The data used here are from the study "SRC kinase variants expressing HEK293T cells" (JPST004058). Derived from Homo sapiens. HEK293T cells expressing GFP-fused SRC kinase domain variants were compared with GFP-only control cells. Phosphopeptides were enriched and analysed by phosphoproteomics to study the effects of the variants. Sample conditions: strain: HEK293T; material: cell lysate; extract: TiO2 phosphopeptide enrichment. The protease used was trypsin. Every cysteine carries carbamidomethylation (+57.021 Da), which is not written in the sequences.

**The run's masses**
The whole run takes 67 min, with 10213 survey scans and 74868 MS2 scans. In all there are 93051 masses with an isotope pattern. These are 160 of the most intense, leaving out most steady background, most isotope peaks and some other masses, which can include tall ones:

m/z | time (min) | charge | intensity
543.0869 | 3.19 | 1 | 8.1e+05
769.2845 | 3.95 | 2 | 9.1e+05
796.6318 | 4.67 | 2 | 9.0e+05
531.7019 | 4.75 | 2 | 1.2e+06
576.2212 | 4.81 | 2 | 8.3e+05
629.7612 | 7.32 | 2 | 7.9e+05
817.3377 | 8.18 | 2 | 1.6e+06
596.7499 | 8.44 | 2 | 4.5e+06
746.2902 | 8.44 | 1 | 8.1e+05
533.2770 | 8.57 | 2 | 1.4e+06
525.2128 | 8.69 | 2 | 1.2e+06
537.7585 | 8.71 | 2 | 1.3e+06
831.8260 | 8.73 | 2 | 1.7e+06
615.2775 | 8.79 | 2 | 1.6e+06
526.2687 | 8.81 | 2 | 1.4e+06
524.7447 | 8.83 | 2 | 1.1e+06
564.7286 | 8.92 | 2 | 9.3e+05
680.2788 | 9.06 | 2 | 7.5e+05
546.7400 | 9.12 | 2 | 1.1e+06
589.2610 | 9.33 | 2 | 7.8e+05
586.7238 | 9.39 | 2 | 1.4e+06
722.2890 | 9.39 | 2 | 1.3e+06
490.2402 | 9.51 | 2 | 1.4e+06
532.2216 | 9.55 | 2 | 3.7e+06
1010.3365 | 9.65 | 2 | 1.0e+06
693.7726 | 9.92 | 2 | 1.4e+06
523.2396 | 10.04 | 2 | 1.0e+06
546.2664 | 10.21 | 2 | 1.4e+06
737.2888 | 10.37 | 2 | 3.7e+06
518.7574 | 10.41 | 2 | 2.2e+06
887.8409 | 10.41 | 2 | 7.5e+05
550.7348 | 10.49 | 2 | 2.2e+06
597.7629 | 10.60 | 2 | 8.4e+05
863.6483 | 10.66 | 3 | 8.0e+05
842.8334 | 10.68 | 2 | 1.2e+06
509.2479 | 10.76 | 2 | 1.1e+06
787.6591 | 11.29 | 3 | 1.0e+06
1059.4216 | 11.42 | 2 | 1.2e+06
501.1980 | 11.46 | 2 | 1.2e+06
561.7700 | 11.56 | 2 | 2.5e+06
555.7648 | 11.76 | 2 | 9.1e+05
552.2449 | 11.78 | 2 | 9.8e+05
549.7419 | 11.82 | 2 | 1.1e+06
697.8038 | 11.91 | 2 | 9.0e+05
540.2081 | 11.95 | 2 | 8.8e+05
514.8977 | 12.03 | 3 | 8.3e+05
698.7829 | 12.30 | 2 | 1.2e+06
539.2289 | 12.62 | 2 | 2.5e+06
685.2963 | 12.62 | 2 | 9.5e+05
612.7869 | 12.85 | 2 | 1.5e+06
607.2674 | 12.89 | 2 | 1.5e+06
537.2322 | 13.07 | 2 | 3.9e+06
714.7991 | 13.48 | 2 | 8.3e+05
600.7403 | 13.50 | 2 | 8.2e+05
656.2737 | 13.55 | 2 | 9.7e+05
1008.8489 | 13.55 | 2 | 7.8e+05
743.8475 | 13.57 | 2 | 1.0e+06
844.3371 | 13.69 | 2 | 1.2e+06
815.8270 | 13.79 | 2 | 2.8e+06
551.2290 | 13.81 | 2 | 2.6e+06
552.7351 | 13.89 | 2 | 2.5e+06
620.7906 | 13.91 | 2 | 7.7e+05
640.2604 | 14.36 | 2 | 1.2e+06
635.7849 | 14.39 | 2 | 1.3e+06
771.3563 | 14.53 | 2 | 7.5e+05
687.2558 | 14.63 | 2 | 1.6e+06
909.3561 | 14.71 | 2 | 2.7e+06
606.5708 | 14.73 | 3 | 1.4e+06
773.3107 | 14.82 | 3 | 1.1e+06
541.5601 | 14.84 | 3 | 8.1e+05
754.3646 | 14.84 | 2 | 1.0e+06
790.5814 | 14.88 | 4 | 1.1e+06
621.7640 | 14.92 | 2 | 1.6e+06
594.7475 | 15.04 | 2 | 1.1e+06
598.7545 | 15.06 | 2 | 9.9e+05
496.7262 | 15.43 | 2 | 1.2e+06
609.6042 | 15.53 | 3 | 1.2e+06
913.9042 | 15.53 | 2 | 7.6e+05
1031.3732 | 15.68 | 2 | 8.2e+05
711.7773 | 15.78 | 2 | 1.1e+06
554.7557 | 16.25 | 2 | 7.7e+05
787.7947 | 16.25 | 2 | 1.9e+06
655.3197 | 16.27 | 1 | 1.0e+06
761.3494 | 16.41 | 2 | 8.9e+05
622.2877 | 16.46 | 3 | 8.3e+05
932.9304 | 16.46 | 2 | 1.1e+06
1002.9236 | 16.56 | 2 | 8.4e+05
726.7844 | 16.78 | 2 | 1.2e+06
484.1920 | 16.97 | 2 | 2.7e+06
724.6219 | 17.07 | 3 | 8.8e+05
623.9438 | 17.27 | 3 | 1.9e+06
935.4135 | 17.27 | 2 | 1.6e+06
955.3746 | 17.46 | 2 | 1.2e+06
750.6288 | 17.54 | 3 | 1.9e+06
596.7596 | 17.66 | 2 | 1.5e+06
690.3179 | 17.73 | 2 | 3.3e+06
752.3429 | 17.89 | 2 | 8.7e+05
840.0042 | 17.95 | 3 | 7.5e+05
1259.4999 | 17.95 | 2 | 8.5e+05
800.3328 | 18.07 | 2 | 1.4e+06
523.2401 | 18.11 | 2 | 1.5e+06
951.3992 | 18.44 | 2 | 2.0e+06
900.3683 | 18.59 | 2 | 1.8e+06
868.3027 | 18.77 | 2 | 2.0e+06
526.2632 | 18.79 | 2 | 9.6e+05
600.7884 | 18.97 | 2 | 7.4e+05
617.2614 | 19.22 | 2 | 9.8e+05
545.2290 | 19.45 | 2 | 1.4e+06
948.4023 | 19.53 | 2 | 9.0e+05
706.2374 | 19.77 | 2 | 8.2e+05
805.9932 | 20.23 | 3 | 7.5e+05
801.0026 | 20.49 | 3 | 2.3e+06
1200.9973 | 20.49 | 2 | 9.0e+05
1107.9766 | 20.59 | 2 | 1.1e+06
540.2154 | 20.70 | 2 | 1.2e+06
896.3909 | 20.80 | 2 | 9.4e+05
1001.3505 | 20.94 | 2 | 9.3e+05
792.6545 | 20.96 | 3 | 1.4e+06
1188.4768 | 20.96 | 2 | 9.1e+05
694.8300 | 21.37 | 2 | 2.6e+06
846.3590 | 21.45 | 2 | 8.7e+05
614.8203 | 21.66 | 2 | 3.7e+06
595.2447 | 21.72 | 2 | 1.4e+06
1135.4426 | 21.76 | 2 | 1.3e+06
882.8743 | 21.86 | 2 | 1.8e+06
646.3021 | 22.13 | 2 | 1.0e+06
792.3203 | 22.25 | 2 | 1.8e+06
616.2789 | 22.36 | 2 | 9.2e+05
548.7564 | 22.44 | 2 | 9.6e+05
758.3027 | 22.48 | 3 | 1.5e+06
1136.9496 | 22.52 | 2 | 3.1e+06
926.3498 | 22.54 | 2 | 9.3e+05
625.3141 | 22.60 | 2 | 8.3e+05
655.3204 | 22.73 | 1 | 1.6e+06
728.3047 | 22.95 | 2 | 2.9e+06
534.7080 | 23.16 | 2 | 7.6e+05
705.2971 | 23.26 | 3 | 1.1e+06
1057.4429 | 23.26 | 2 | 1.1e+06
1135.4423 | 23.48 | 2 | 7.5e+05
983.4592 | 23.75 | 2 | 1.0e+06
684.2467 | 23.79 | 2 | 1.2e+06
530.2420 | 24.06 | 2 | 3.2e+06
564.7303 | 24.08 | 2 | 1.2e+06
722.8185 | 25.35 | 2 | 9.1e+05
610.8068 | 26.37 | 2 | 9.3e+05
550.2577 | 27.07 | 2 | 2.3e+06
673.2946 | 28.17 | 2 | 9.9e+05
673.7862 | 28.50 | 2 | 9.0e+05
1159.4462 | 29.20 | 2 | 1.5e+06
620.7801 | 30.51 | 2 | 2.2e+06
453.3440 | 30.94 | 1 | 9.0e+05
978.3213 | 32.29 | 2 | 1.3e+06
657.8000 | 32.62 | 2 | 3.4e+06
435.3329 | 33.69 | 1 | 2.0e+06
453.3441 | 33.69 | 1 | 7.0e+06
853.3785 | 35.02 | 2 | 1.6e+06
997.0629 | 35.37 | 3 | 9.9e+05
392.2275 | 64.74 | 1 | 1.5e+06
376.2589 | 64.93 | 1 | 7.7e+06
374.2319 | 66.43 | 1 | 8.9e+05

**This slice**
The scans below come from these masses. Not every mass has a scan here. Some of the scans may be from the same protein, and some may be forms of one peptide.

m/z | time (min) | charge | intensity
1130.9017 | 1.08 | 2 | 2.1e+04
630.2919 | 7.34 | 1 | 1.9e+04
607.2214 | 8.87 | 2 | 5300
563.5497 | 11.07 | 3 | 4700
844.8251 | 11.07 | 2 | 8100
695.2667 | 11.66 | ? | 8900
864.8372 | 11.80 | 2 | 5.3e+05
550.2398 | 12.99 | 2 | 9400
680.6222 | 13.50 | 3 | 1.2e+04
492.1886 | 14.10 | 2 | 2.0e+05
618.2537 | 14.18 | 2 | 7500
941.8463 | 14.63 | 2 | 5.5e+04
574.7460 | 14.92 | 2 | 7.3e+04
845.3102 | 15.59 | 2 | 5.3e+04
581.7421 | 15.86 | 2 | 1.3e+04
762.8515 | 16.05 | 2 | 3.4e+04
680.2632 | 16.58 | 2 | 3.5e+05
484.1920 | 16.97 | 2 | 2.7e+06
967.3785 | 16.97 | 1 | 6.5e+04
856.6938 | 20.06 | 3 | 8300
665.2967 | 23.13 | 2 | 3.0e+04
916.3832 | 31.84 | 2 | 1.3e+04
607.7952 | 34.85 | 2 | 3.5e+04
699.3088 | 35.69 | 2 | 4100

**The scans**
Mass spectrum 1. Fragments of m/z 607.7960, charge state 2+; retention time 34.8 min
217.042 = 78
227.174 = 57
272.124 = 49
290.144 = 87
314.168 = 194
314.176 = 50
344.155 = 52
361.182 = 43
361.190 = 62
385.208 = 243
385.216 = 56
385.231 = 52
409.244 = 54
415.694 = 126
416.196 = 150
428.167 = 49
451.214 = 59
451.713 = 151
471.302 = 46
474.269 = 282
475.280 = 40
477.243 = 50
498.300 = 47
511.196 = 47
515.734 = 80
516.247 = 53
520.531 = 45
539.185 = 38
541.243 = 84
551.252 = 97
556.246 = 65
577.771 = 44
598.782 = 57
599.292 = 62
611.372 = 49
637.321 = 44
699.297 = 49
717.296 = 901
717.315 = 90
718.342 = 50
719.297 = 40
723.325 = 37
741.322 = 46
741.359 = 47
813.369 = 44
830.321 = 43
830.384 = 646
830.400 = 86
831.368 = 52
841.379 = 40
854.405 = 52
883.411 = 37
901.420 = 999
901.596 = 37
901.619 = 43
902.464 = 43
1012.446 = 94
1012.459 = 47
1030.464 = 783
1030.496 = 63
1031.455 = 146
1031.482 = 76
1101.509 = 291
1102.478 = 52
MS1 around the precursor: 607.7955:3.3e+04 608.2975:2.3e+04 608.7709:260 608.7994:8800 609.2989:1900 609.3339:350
Best match: LAEALY[Phospho]IADR
P(correct): 99%
From: SNW domain-containing protein 1 (SNW1, Q13573)
Explained peaks:
| m/z | ion |
|---|---|
| 901.420 | y7 |
| 717.296 | y5 |
| 1030.464 | y8 |
| 830.384 | y6 |
| 1101.509 | y9 |
| 474.269 | y4 |
| 385.208 | b4 |
| 314.168 | b3 |
| 415.694 | y6²⁺ |
| 551.252 | y9²⁺ |
| 1012.446 | y8-H2O |
| 290.144 | y2 |
| 541.243 | int ALY[Phospho]I |
| 515.734 | y8²⁺ |
| 451.214 | y7²⁺ |
| 598.782 | precursor-H2O²⁺ |
| 344.155 | y3-NH3 |
| 854.405 | b7 |
| 272.124 | int AEA |
| 498.300 | b5 |
| 741.322 | b6 |
| 361.182 | y3 |
| 883.411 | y7-H2O |

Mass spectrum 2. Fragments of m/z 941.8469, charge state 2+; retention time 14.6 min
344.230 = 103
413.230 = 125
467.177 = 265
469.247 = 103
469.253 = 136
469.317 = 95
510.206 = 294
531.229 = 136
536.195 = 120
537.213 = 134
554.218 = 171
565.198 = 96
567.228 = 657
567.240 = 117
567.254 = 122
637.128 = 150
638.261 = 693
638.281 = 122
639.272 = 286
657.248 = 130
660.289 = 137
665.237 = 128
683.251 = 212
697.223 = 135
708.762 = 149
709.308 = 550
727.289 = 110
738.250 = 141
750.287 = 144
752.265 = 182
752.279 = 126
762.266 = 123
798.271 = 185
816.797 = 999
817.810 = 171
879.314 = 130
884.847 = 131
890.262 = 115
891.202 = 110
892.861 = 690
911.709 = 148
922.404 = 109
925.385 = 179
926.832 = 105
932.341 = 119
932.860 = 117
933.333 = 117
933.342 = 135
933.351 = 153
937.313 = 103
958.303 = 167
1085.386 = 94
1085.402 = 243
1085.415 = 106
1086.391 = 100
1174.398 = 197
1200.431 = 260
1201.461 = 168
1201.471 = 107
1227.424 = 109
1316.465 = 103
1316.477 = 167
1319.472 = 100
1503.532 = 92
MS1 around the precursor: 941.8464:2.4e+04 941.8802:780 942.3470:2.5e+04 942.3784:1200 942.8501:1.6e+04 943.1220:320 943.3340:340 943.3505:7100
Best match: SYESSEDCSEAAGS[Phospho]PAR
P(correct): 99%
From: RNA demethylase ALKBH5 (ALKBH5, Q6P6C2)
Explained peaks:
| m/z | ion |
|---|---|
| 816.797 | y15²⁺ |
| 638.261 | y6 |
| 892.861 | precursor-H3PO4²⁺ |
| 567.228 | y5 |
| 709.308 | y7 |
| 510.206 | y4 |
| 467.177 | b4 |
| 1200.431 | y11 |
| 1085.402 | y10 |
| 683.251 | b6 |
| 1174.398 | b10 |
| 798.271 | b7 |
| 925.385 | y9 |
| 554.218 | b5 |
| 958.303 | b8 |
| 708.762 | y13²⁺ |
| 469.253 | y5-H3PO4 |
| 665.237 | y12²⁺ |
| 752.279 | y14²⁺ |
| 536.195 | b5-H2O |
| 933.333 | precursor-NH3²⁺ |
| 1227.424 | b11-H2O |
| 1316.465 | b12 |
| 1503.532 | y14 |

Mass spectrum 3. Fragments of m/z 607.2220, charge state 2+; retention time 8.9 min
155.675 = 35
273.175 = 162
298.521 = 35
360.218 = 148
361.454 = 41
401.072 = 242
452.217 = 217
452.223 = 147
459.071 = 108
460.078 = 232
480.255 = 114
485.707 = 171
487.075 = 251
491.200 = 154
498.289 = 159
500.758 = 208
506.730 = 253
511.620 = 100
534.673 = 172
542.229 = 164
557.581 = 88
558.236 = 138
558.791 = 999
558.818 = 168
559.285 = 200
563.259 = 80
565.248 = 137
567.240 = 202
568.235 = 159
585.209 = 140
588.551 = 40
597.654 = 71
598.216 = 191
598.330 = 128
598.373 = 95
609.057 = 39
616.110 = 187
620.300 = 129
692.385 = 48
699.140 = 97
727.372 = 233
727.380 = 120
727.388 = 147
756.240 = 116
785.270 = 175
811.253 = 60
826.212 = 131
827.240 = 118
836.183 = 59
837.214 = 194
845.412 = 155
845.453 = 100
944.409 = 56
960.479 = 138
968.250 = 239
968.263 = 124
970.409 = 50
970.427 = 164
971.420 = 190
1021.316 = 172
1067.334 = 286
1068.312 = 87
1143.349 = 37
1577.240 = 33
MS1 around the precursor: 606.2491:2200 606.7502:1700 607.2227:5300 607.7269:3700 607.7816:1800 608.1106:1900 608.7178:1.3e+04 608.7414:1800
Best match: Y[Phospho]Y[Phospho]ETHNVK
P(correct): 99%
From: Nucleolar GTP-binding protein 2 (GNL2, Q13823)
Explained peaks:
| m/z | ion |
|---|---|
| 1067.334 | b7 |
| 487.075 | b2 |
| 727.372 | y6 |
| 598.216 | precursor-H2O²⁺ |
| 616.110 | b3 |
| 485.707 | y7²⁺ |
| 360.218 | y3 |
| 558.236 | precursor-H3PO4²⁺ |
| 598.330 | y5 |
| 968.263 | b6 |
| 480.255 | y4-NH3 |
| 459.071 | a2 |
| 699.140 | b4-H2O |
| 970.409 | y7 |

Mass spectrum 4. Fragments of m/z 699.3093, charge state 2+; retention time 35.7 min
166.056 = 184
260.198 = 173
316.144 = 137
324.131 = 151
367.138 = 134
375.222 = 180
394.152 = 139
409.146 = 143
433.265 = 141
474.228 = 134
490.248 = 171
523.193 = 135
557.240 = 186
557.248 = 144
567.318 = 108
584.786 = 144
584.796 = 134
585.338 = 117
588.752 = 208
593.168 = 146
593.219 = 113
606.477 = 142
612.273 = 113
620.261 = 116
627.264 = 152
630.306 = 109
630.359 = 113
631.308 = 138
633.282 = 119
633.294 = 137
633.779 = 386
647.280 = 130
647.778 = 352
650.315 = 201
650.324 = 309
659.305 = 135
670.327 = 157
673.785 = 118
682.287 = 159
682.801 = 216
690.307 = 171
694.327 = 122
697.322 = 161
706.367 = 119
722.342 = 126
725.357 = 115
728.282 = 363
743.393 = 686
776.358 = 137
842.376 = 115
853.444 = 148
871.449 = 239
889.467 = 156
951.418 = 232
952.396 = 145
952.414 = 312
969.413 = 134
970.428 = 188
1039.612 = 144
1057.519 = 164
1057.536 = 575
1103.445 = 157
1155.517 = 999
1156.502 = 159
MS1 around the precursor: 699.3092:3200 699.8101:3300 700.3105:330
Best match: NQWQLS[Phospho]ADDLK
P(correct): 99%
From: 2',3'-cyclic-nucleotide 3'-phosphodiesterase (CNP, P09543)
Explained peaks:
| m/z | ion |
|---|---|
| 1155.517 | y9 |
| 743.393 | y7-H3PO4 |
| 1057.536 | y9-H3PO4 |
| 633.779 | y10-NH3²⁺ |
| 728.282 | y6 |
| 650.324 | precursor-H3PO4²⁺ |
| 871.449 | y8-H3PO4 |
| 951.418 | y8-H2O |
| 375.222 | y3 |
| 260.198 | y2 |
| 490.248 | y4 |
| 690.307 | precursor-H2O²⁺ |
| 670.327 | b5 |
| 952.396 | y8-NH3 |
| 557.248 | b4 |
| 409.146 | int QLS[Phospho] |
| 969.413 | y8 |
| 633.282 | y10-H2O²⁺ |
| 630.306 | y6-H3PO4 |

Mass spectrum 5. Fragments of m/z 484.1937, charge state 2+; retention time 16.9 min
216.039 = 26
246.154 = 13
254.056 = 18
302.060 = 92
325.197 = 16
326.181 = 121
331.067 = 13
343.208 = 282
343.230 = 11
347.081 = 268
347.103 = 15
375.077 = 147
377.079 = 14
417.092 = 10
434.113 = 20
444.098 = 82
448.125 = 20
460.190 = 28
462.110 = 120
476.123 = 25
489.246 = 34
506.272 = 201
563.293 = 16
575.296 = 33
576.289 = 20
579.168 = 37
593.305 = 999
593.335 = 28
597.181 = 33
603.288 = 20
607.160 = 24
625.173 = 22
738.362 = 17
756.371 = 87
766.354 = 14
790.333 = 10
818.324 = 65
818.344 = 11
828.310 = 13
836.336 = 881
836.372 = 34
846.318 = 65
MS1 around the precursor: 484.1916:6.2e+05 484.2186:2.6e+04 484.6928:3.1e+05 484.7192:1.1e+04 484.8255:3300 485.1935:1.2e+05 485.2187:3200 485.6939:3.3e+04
Best match: MY[Phospho]SYPAR
P(correct): 99%
From: Heterogeneous nuclear ribonucleoproteins C1/C2 (HNRNPC, P07910)
Explained peaks:
| m/z | ion |
|---|---|
| 593.305 | y5 |
| 836.336 | y6 |
| 343.208 | y3 |
| 347.081 | a2 |
| 506.272 | y4 |
| 375.077 | b2 |
| 326.181 | y3-NH3 |
| 462.110 | b3 |
| 444.098 | b3-H2O |
| 818.324 | y6-H2O |
| 489.246 | y4-NH3 |
| 575.296 | y5-H2O |
| 597.181 | a4 |
| 607.160 | b4-H2O |
| 625.173 | b4 |
| 434.113 | a3 |
| 325.197 | y3-H2O |
| 246.154 | y2 |
| 331.067 | int Y[Phospho]S |

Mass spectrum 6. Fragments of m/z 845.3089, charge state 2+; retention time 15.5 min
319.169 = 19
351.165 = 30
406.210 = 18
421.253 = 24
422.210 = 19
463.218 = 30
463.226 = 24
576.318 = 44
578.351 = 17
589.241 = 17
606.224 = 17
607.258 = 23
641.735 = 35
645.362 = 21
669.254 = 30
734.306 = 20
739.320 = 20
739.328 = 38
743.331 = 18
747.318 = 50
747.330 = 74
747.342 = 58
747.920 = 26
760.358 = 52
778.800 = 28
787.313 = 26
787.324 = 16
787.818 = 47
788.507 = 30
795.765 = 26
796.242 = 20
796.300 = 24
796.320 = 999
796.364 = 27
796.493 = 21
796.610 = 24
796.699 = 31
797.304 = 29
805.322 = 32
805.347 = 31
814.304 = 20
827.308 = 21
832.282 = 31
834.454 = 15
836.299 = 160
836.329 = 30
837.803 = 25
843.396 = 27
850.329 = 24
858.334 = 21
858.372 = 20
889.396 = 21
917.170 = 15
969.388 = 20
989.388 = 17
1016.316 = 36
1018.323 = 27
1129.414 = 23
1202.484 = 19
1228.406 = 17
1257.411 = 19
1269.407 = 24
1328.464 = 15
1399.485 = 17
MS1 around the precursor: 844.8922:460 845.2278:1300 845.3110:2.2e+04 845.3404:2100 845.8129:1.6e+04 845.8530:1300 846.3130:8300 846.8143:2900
Best match: KYES[Phospho]DEDS[Phospho]LGSSGR
P(correct): 95%
From: Eukaryotic elongation factor 2 kinase (EEF2K, O00418)
Explained peaks:
| m/z | ion |
|---|---|
| 796.320 | precursor-H3PO4²⁺ |
| 836.299 | precursor-H2O²⁺ |
| 760.358 | y8-H3PO4 |
| 576.318 | y6 |
| 1016.316 | b8-H3PO4 |
| 832.282 | b6 |
| 463.226 | y5 |
| 1269.407 | y11 |
| 1129.414 | b9-H3PO4 |
| 858.334 | y8 |
| 889.396 | y9-H3PO4 |
| 734.306 | b6-H3PO4 |
| 319.169 | y3 |
| 406.210 | y4 |

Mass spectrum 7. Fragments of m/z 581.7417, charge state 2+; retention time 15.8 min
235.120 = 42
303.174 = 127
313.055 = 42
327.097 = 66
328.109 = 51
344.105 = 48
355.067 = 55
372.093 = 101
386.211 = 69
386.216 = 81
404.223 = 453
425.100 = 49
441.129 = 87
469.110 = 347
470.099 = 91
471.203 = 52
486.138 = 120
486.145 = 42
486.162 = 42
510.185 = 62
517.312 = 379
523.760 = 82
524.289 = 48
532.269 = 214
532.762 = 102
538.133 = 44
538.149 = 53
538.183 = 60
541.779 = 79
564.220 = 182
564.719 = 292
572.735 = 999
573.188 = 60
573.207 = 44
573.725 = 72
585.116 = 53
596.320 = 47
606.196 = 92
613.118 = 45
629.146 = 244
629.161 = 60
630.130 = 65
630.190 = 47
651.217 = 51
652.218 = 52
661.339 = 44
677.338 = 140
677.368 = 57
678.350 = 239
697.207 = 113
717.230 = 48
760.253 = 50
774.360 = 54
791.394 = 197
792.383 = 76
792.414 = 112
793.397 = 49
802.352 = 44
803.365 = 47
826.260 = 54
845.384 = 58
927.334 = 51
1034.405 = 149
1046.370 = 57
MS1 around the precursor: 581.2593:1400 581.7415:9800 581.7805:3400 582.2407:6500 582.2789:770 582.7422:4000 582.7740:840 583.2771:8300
Best match: QY[Phospho]NCLTQR
P(correct): 99%
From: Probable U3 small nucleolar RNA-associated protein 11 (UTP11, Q9Y3A2)
Explained peaks:
| m/z | ion |
|---|---|
| 572.735 | precursor-H2O²⁺ |
| 404.223 | y3 |
| 517.312 | y4 |
| 469.110 | b3-NH3 |
| 629.146 | b4-NH3 |
| 791.394 | y6 |
| 1034.405 | y7 |
| 677.338 | y5 |
| 303.174 | y2 |
| 486.138 | b3 |
| 372.093 | b2 |
| 386.216 | y3-H2O |
| 355.067 | b2-NH3 |
| 774.360 | y6-NH3 |
| 344.105 | a2 |

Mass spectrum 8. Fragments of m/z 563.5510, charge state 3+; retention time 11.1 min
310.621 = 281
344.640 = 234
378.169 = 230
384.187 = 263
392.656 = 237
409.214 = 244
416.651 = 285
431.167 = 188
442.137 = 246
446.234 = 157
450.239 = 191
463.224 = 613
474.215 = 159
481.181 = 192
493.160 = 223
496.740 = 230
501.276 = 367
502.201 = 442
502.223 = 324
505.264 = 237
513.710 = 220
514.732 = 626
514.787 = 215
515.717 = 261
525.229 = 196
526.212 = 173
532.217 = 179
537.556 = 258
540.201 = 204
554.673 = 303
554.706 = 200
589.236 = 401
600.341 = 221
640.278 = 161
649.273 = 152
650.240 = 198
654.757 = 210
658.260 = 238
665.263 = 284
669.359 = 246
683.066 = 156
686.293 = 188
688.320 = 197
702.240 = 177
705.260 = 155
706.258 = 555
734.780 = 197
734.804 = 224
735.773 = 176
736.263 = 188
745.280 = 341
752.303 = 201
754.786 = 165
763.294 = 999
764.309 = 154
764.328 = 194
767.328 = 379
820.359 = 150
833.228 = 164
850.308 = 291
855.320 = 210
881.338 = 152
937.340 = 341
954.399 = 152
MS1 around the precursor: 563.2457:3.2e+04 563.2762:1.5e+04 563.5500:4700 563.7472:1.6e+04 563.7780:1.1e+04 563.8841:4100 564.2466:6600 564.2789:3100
Best match: YGGSHYSSSGY[Phospho]SNSR
P(correct): 98%
From: Serine/arginine-rich splicing factor 8 (SRSF8, Q9BRL6)
Explained peaks:
| m/z | ion |
|---|---|
| 763.294 | y14²⁺ |
| 463.224 | y4 |
| 706.258 | y5 |
| 502.201 | b5 |
| 745.280 | y6-H2O |
| 937.340 | y8 |
| 850.308 | y7 |
| 416.651 | y7-H2O²⁺ |
| 665.263 | b6 |
| 752.303 | b7 |
| 734.780 | y13²⁺ |
| 754.786 | y14-NH3²⁺ |

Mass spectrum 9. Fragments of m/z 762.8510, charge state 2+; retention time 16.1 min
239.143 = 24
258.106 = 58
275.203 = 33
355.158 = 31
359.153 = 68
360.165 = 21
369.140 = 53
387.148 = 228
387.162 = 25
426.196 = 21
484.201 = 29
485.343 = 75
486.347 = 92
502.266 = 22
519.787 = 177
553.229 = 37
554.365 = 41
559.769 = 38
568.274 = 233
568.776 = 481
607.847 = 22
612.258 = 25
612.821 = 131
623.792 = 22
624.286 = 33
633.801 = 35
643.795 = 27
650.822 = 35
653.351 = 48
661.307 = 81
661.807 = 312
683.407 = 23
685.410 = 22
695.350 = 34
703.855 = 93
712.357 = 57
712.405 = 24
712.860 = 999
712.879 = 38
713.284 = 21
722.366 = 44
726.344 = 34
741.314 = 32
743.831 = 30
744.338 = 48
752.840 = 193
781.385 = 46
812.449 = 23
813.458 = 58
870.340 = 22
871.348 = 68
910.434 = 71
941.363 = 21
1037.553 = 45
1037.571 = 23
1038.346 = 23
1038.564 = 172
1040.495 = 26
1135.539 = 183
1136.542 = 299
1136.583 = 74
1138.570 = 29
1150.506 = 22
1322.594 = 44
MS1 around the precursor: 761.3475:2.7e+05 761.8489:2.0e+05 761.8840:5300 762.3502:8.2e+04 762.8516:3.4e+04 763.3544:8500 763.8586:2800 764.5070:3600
Best match: unknown

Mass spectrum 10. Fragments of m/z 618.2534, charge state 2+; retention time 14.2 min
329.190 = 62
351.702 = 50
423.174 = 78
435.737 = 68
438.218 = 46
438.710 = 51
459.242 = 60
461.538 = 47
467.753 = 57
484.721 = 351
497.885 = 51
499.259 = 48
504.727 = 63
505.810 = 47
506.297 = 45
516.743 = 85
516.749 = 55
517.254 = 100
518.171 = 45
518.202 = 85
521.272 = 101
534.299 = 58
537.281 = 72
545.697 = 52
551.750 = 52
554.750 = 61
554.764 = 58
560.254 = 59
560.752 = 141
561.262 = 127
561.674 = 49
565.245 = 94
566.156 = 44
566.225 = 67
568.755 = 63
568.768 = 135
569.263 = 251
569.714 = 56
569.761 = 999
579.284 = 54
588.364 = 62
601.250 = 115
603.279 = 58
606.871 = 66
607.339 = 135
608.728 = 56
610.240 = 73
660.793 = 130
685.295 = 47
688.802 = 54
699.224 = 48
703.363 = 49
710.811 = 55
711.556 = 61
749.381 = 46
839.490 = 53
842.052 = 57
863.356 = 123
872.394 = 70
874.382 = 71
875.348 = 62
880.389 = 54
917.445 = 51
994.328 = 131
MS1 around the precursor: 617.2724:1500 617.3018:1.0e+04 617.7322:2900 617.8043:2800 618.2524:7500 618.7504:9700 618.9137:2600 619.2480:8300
Best match: KKT[Phospho]VPS[Phospho]DVDS
P(correct): 90%
From: Receptor expression-enhancing protein 4 (REEP4, Q9H6H4)
Explained peaks:
| m/z | ion |
|---|---|
| 569.263 | precursor-H3PO4²⁺ |
| 601.250 | y6-H3PO4 |
| 516.743 | b9-H3PO4²⁺ |
| 537.281 | b4 |
| 545.697 | y9-NH3²⁺ |
| 917.445 | b8-H3PO4 |
| 703.363 | b6-H3PO4 |
| 699.224 | y6 |
| 438.218 | b3 |

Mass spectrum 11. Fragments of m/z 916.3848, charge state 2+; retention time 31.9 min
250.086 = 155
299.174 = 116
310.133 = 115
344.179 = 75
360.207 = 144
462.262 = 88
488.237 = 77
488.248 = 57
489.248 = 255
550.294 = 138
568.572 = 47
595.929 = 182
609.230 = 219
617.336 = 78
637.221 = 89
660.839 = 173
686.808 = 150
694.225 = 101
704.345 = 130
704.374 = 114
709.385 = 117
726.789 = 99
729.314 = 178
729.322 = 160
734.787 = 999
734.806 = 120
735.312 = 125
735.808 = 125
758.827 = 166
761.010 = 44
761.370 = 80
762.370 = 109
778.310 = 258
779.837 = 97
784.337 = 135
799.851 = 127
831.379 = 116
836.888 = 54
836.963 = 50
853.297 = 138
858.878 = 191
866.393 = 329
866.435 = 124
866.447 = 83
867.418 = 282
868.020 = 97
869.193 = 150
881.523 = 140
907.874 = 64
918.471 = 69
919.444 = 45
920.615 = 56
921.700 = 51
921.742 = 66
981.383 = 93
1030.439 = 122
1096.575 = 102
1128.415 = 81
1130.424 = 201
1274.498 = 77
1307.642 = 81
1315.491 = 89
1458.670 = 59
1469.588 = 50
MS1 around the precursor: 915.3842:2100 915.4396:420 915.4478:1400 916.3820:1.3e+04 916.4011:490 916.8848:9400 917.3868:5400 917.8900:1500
Best match: YLSPGWGSAS[Phospho]EEEPSR
P(correct): 60%
Alternatives: YLSPGWGS[Phospho]ASEEEPSR (20%); YLSPGWGSASEEEPS[Phospho]R (5%)
The doubt is over which residue is modified.
From: La-related protein 6 (LARP6, Q9BRS8)
Explained peaks (top candidate):
| m/z | ion |
|---|---|
| 734.787 | y13²⁺ |
| 778.310 | y14²⁺ |
| 729.314 | y6-NH3 |
| 729.322 | y14-H3PO4²⁺ |
| 704.345 | b6 |
| 1030.439 | y10-H3PO4 |
| 1128.415 | y10 |
| 761.370 | b7 |
| 907.874 | precursor-NH3²⁺ |
| 488.248 | y4 |
| 919.444 | b9 |

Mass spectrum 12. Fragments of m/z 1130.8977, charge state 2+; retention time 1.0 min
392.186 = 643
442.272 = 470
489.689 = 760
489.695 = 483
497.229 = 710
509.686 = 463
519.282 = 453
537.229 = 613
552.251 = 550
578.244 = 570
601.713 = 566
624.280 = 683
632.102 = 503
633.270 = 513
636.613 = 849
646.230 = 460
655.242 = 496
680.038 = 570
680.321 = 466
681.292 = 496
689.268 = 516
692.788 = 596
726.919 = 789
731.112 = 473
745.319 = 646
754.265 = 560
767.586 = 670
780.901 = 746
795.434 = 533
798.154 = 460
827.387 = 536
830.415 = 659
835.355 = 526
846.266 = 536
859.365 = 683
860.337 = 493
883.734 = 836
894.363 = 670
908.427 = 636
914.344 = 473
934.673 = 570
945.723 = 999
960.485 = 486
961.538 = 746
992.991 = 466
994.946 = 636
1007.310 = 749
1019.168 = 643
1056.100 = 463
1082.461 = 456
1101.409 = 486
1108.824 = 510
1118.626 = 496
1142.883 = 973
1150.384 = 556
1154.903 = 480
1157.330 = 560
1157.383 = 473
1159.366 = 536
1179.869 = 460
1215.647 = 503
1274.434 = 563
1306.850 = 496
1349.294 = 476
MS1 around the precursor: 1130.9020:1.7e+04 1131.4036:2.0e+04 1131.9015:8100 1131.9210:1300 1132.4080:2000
Best match: not identified

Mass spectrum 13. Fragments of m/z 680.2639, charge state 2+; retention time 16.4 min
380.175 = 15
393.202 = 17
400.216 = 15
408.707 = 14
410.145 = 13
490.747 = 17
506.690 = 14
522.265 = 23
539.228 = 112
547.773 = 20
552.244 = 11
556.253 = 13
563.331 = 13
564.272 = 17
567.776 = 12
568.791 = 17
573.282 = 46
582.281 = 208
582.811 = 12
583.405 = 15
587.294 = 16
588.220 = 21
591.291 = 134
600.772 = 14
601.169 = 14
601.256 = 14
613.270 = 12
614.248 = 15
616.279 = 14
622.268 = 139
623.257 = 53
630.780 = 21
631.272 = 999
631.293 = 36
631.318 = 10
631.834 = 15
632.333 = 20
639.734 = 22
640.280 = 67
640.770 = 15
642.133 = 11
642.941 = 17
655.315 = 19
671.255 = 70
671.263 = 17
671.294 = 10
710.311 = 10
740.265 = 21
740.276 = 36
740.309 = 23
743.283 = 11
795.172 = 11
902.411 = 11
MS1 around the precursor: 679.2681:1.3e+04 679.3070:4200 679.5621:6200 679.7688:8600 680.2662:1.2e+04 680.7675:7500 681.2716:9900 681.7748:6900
Best match: SPYS[Phospho]RS[Phospho]PYSR
P(correct): 55%
Alternatives: SPY[Phospho]SRS[Phospho]PYSR (20%); S[Phospho]PYSRS[Phospho]PYSR (10%)
The doubt is over which residue is modified.
From: Serine/arginine-rich splicing factor 8 (SRSF8, Q9BRL6)
Explained peaks (top candidate):
| m/z | ion |
|---|---|
| 631.272 | precursor-H3PO4²⁺ |
| 591.291 | y5-H3PO4 |
| 539.228 | y8-H3PO4²⁺ |
| 671.255 | b5 |
| 573.282 | b5-H3PO4 |
| 740.276 | b6-H3PO4 |
| 522.265 | y4 |
| 588.220 | y8²⁺ |
| 506.690 | y7²⁺ |

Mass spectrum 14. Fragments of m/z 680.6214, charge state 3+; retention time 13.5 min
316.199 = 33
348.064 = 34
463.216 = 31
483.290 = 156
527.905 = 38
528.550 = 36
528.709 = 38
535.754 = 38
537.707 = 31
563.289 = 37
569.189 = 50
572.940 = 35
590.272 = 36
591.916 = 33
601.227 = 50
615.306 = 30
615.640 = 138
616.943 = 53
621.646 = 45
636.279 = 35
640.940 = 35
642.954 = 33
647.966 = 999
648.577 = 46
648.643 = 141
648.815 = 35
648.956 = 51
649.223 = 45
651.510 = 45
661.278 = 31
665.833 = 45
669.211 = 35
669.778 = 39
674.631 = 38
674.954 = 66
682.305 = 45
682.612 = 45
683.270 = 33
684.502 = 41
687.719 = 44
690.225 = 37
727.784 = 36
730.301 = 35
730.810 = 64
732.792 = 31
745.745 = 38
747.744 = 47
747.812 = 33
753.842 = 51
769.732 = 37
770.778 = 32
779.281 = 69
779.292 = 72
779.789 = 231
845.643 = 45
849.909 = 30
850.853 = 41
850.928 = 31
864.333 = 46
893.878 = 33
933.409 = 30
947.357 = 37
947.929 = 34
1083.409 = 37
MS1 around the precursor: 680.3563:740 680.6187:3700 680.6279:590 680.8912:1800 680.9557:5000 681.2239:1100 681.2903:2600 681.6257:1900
Best match: KLS[Phospho]HDAES[Phospho]EREDPAPAK
P(correct): 90%
From: Ras-responsive element-binding protein 1 (RREB1, Q92766)
Explained peaks:
| m/z | ion |
|---|---|
| 647.966 | precursor-H3PO4³⁺ |
| 483.290 | y5 |
| 779.281 | b12²⁺ |
| 674.954 | precursor-NH3³⁺ |
| 850.853 | y15-H3PO4²⁺ |
| 947.357 | b16²⁺ |
| 563.289 | b5-H3PO4 |
| 730.301 | b12-H3PO4²⁺ |
| 747.812 | y13²⁺ |
| 770.778 | b12-NH3²⁺ |
| 661.278 | b5 |

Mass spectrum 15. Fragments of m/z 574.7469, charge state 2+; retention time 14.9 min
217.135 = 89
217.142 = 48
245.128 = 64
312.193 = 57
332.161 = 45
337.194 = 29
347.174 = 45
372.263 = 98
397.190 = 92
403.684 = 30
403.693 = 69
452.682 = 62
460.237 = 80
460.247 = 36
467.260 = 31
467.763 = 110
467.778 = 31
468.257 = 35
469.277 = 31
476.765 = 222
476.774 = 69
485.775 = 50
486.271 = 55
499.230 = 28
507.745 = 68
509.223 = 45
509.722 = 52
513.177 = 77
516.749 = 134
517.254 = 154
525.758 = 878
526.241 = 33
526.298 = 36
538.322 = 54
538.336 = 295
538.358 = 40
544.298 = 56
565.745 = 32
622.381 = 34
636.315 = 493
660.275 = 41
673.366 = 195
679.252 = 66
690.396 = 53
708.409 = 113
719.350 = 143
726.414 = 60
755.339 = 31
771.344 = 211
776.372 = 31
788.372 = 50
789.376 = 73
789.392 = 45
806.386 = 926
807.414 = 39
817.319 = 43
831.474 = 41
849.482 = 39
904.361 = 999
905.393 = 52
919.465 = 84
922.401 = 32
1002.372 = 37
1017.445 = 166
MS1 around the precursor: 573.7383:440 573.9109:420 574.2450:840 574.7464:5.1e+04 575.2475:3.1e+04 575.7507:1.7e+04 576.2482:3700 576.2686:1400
Best match: MIST[Phospho]PS[Phospho]PKK
P(correct): 99%
From: Nuclear cap-binding protein subunit 3 (NCBP3, Q53F19)
Explained peaks:
| m/z | ion |
|---|---|
| 904.361 | y7 |
| 806.386 | y7-H3PO4 |
| 525.758 | precursor-H3PO4²⁺ |
| 636.315 | y5 |
| 538.336 | y5-H3PO4 |
| 1017.445 | y8 |
| 719.350 | y6-H3PO4 |
| 372.263 | y3 |
| 217.135 | a2 |
| 919.465 | y8-H3PO4 |
| 460.237 | y8-H3PO4²⁺ |
| 513.177 | b4 |
| 403.693 | y7-H3PO4²⁺ |
| 679.252 | b6-H3PO4 |
| 245.128 | b2 |
| 452.682 | y7²⁺ |
| 509.722 | y8²⁺ iso1 |
| 509.223 | y8²⁺ |
| 332.161 | b3 |
| 817.319 | y6 |
| 1002.372 | b8 |
| 565.745 | precursor-H2O²⁺ |

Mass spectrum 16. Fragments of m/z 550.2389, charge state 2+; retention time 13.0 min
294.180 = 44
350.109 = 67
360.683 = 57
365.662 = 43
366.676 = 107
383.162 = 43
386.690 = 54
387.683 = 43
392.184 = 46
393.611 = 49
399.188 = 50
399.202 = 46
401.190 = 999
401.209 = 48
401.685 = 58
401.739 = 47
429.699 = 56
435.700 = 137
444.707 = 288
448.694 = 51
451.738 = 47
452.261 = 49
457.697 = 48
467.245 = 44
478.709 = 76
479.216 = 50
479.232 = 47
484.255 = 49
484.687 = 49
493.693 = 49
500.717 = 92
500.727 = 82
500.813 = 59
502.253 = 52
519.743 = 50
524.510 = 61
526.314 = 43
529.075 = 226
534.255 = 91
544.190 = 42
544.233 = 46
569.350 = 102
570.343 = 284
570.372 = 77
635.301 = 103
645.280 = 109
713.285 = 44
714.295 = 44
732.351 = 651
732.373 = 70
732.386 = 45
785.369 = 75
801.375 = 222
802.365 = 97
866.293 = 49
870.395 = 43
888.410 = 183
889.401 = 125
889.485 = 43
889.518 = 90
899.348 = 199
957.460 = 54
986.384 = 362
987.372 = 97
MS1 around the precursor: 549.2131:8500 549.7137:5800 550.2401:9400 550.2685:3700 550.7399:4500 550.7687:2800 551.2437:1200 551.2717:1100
Best match: ISS[Phospho]PTETER
P(correct): 99%
From: Protein S100-A11 (S100A11, P31949)
Explained peaks:
| m/z | ion |
|---|---|
| 401.190 | y7-H3PO4²⁺ |
| 732.351 | y6 |
| 986.384 | y8 |
| 444.707 | y8-H3PO4²⁺ |
| 801.375 | y7-H3PO4 |
| 899.348 | y7 |
| 888.410 | y8-H3PO4 |
| 366.676 | y6²⁺ |
| 635.301 | y5 |
| 534.255 | y4 |
| 350.109 | b3-H2O |
| 484.687 | y8-H2O²⁺ |
| 493.693 | y8²⁺ |

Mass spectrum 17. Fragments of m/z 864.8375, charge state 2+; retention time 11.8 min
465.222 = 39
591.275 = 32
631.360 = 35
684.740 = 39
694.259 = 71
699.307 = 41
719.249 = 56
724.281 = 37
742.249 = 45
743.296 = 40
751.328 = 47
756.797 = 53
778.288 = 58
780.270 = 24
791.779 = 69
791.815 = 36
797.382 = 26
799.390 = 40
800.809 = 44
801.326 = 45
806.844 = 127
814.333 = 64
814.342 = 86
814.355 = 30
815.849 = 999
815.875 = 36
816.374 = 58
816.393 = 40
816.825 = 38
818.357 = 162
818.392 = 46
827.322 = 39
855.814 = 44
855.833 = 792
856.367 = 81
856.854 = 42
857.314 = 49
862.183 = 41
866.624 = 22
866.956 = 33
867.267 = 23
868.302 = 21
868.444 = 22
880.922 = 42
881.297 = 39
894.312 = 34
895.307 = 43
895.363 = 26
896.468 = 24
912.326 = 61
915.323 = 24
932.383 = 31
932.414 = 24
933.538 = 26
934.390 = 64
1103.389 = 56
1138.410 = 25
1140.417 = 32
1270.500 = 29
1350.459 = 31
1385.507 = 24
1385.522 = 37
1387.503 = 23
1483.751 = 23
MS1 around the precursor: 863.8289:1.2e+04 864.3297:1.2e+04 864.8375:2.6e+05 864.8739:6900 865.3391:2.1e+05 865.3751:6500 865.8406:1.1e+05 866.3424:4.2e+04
Best match: ESRQES[Phospho]DPEDDDVK
P(correct): 90%
Alternatives: ES[Phospho]RQESDPEDDDVK (5%)
The doubt is over which residue is modified.
From: Pinin (PNN, Q9H307)
Explained peaks (top candidate):
| m/z | ion |
|---|---|
| 815.849 | precursor-H3PO4²⁺ |
| 855.833 | precursor-H2O²⁺ |
| 791.779 | b13²⁺ |
| 814.333 | b7-H3PO4 |
| 912.326 | b7 |
| 756.797 | y12²⁺ |
| 751.328 | y13-H3PO4²⁺ |
| 742.249 | b12²⁺ |
| 699.307 | b6-H3PO4 |
| 684.740 | b11²⁺ |
| 894.312 | b7-H2O |
| 932.383 | y8 |
| 1350.459 | b11-H2O |
| 1270.500 | b11-H3PO4 |
| 1138.410 | b9 |
| 780.270 | b6-NH3 |
| 1385.507 | b12-H3PO4 |

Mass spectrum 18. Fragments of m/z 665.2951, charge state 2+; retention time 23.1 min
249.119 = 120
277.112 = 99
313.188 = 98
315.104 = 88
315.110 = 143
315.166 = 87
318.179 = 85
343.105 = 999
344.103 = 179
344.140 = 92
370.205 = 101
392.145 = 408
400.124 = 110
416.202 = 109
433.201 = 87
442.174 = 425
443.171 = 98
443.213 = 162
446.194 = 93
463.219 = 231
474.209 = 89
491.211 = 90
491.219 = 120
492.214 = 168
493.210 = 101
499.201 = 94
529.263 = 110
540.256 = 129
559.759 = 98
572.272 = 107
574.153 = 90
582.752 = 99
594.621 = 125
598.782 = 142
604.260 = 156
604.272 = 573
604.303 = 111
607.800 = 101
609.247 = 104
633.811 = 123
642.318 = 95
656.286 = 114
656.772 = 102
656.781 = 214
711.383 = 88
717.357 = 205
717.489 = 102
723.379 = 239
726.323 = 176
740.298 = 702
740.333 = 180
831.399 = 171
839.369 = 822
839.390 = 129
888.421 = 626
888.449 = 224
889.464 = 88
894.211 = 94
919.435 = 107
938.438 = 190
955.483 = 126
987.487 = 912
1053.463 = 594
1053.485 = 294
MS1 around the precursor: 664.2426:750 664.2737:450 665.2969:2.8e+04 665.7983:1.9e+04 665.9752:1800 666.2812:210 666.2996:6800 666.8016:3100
Best match: FEDVVNQSS[Phospho]PK
P(correct): 90%
Alternatives: FEDVVNQS[Phospho]SPK (10%)
The doubt is over which residue is modified.
From: Nucleolysin TIAR (TIAL1, Q01085)
Explained peaks (top candidate):
| m/z | ion |
|---|---|
| 839.369 | y7 |
| 740.298 | y6 |
| 1053.463 | y9 |
| 392.145 | b3 |
| 463.219 | a4 |
| 656.781 | precursor-NH3²⁺ |
| 938.438 | y8 |
| 443.213 | int EDVV |
| 955.483 | y9-H3PO4 |
| 249.119 | a2 |
| 656.286 | precursor-H2O²⁺ |
| 572.272 | b5-H2O |
| 582.752 | y10-H2O²⁺ |
| 313.188 | y3-H3PO4 |
| 642.318 | y6-H3PO4 |
| 491.211 | b4 |

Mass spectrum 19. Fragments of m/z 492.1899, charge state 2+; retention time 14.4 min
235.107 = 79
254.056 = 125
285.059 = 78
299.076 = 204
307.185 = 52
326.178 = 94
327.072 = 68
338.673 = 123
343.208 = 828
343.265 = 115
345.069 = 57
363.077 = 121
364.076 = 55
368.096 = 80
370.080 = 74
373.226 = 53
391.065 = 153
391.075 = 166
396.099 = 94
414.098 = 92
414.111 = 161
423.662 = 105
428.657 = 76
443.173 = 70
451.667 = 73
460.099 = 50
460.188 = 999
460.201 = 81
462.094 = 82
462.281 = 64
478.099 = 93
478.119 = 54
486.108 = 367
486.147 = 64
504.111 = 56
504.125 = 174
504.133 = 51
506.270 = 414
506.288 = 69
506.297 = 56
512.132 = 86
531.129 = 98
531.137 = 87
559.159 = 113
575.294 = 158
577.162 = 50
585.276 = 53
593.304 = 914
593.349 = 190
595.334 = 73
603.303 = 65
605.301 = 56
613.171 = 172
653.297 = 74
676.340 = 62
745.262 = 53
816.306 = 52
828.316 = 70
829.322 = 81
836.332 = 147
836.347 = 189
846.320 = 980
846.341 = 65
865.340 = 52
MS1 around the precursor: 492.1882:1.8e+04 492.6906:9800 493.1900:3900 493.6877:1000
Against scan 5, this peptide measures about 15.99 Da heavier. The peaks in common include scan 5's y3, y4, y5 and y6. Shifted by that mass: scan 5's b2 to 391.075, b3 to 478.099.
Best match: M[Oxidation]Y[Phospho]SYPAR
P(correct): 99%
From: Heterogeneous nuclear ribonucleoproteins C1/C2 (HNRNPC, P07910)
Explained peaks:
| m/z | ion |
|---|---|
| 460.188 | precursor-CH4SO²⁺ |
| 593.304 | y5 |
| 343.208 | y3 |
| 506.270 | y4 |
| 391.075 | b2 |
| 575.294 | y5-H2O |
| 836.332 | y6 |
| 363.077 | a2 |
| 326.178 | y3-NH3 |
| 478.099 | b3 |
| 327.072 | b2-CH4SO |
| 745.262 | b6-CH4SO |
| 460.099 | b3-H2O |

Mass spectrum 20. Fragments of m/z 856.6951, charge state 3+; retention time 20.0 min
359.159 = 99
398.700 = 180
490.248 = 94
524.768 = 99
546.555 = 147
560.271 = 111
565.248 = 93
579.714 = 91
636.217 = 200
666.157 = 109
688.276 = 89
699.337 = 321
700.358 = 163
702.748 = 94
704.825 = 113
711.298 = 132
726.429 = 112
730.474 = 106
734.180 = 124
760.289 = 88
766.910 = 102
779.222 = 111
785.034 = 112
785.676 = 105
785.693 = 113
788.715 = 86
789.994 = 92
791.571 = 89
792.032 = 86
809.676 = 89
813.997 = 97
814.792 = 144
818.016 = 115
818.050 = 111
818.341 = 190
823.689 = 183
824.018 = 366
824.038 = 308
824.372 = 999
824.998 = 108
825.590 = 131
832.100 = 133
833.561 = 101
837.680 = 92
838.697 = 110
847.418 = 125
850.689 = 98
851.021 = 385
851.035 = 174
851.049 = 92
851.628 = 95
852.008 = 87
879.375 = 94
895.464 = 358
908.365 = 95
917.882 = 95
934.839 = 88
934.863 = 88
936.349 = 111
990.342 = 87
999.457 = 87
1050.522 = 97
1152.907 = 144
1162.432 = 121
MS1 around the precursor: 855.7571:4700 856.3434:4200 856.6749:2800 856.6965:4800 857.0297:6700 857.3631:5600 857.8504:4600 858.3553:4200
Best match: KPDGVKESTES[Phospho]S[Phospho]NTTIEDEDVK
P(correct): 15%
Alternatives: KPDGVKES[Phospho]TES[Phospho]SNTTIEDEDVK (15%); KPDGVKEST[Phospho]ES[Phospho]SNTTIEDEDVK (10%); KPDGVKES[Phospho]TESS[Phospho]NTTIEDEDVK (5%)
The doubt is over which residue is modified.
From: Calcium/calmodulin-dependent protein kinase type II subunit delta (CAMK2D, Q13557), if the peptide is right
Explained peaks (top candidate):
| m/z | ion |
|---|---|
| 851.021 | precursor-NH3³⁺ |
| 824.038 | precursor-H3PO4³⁺ |
| 711.298 | b13-H3PO4²⁺ |
| 847.418 | y7 |
| 850.689 | precursor-H2O³⁺ |
| 813.997 | y21³⁺ |
| 917.882 | b16²⁺ |
| 490.248 | y4 |
| 760.289 | b13²⁺ |

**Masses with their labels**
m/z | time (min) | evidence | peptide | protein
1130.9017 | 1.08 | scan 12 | unassigned | -
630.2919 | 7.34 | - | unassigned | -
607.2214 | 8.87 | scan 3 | Y[Phospho]Y[Phospho]ETHNVK | GNL2
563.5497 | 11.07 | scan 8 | YGGSHYSSSGY[Phospho]SNSR | SRSF8
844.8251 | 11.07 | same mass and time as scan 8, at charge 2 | YGGSHYSSSGY[Phospho]SNSR | SRSF8
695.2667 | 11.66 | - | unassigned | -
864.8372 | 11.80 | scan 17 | ESRQES[Phospho]DPEDDDVK (site uncertain) | PNN
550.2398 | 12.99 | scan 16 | ISS[Phospho]PTETER | S100A11
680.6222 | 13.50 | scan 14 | KLS[Phospho]HDAES[Phospho]EREDPAPAK | RREB1
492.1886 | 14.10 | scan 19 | M[Oxidation]Y[Phospho]SYPAR | HNRNPC
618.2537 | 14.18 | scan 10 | KKT[Phospho]VPS[Phospho]DVDS | REEP4
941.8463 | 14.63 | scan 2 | SYESSEDCSEAAGS[Phospho]PAR | ALKBH5
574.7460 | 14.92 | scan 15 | MIST[Phospho]PS[Phospho]PKK | NCBP3
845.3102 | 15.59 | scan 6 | KYES[Phospho]DEDS[Phospho]LGSSGR | EEF2K
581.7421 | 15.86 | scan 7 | QY[Phospho]NCLTQR | UTP11
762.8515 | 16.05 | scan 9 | unassigned | -
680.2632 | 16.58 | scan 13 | SPYS[Phospho]RS[Phospho]PYSR (site uncertain) | SRSF8
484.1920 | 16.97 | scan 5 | MY[Phospho]SYPAR | HNRNPC
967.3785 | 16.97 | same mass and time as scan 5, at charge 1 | MY[Phospho]SYPAR | HNRNPC
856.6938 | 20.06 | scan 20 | KPDGVKESTES[Phospho]S[Phospho]NTTIEDEDVK (only a guess) | CAMK2D, if the peptide is right
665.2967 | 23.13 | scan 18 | FEDVVNQSS[Phospho]PK (site uncertain) | TIAL1
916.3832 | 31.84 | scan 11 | YLSPGWGSAS[Phospho]EEEPSR (site uncertain) | LARP6
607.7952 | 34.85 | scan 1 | LAEALY[Phospho]IADR | SNW1
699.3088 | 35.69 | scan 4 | NQWQLS[Phospho]ADDLK | CNP

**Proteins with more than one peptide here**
- Scans 8 and 13: 2 peptides of Serine/arginine-rich splicing factor 8 (SRSF8, Q9BRL6). These scans cover residues 158-167 and 185-199 of its 282 residues.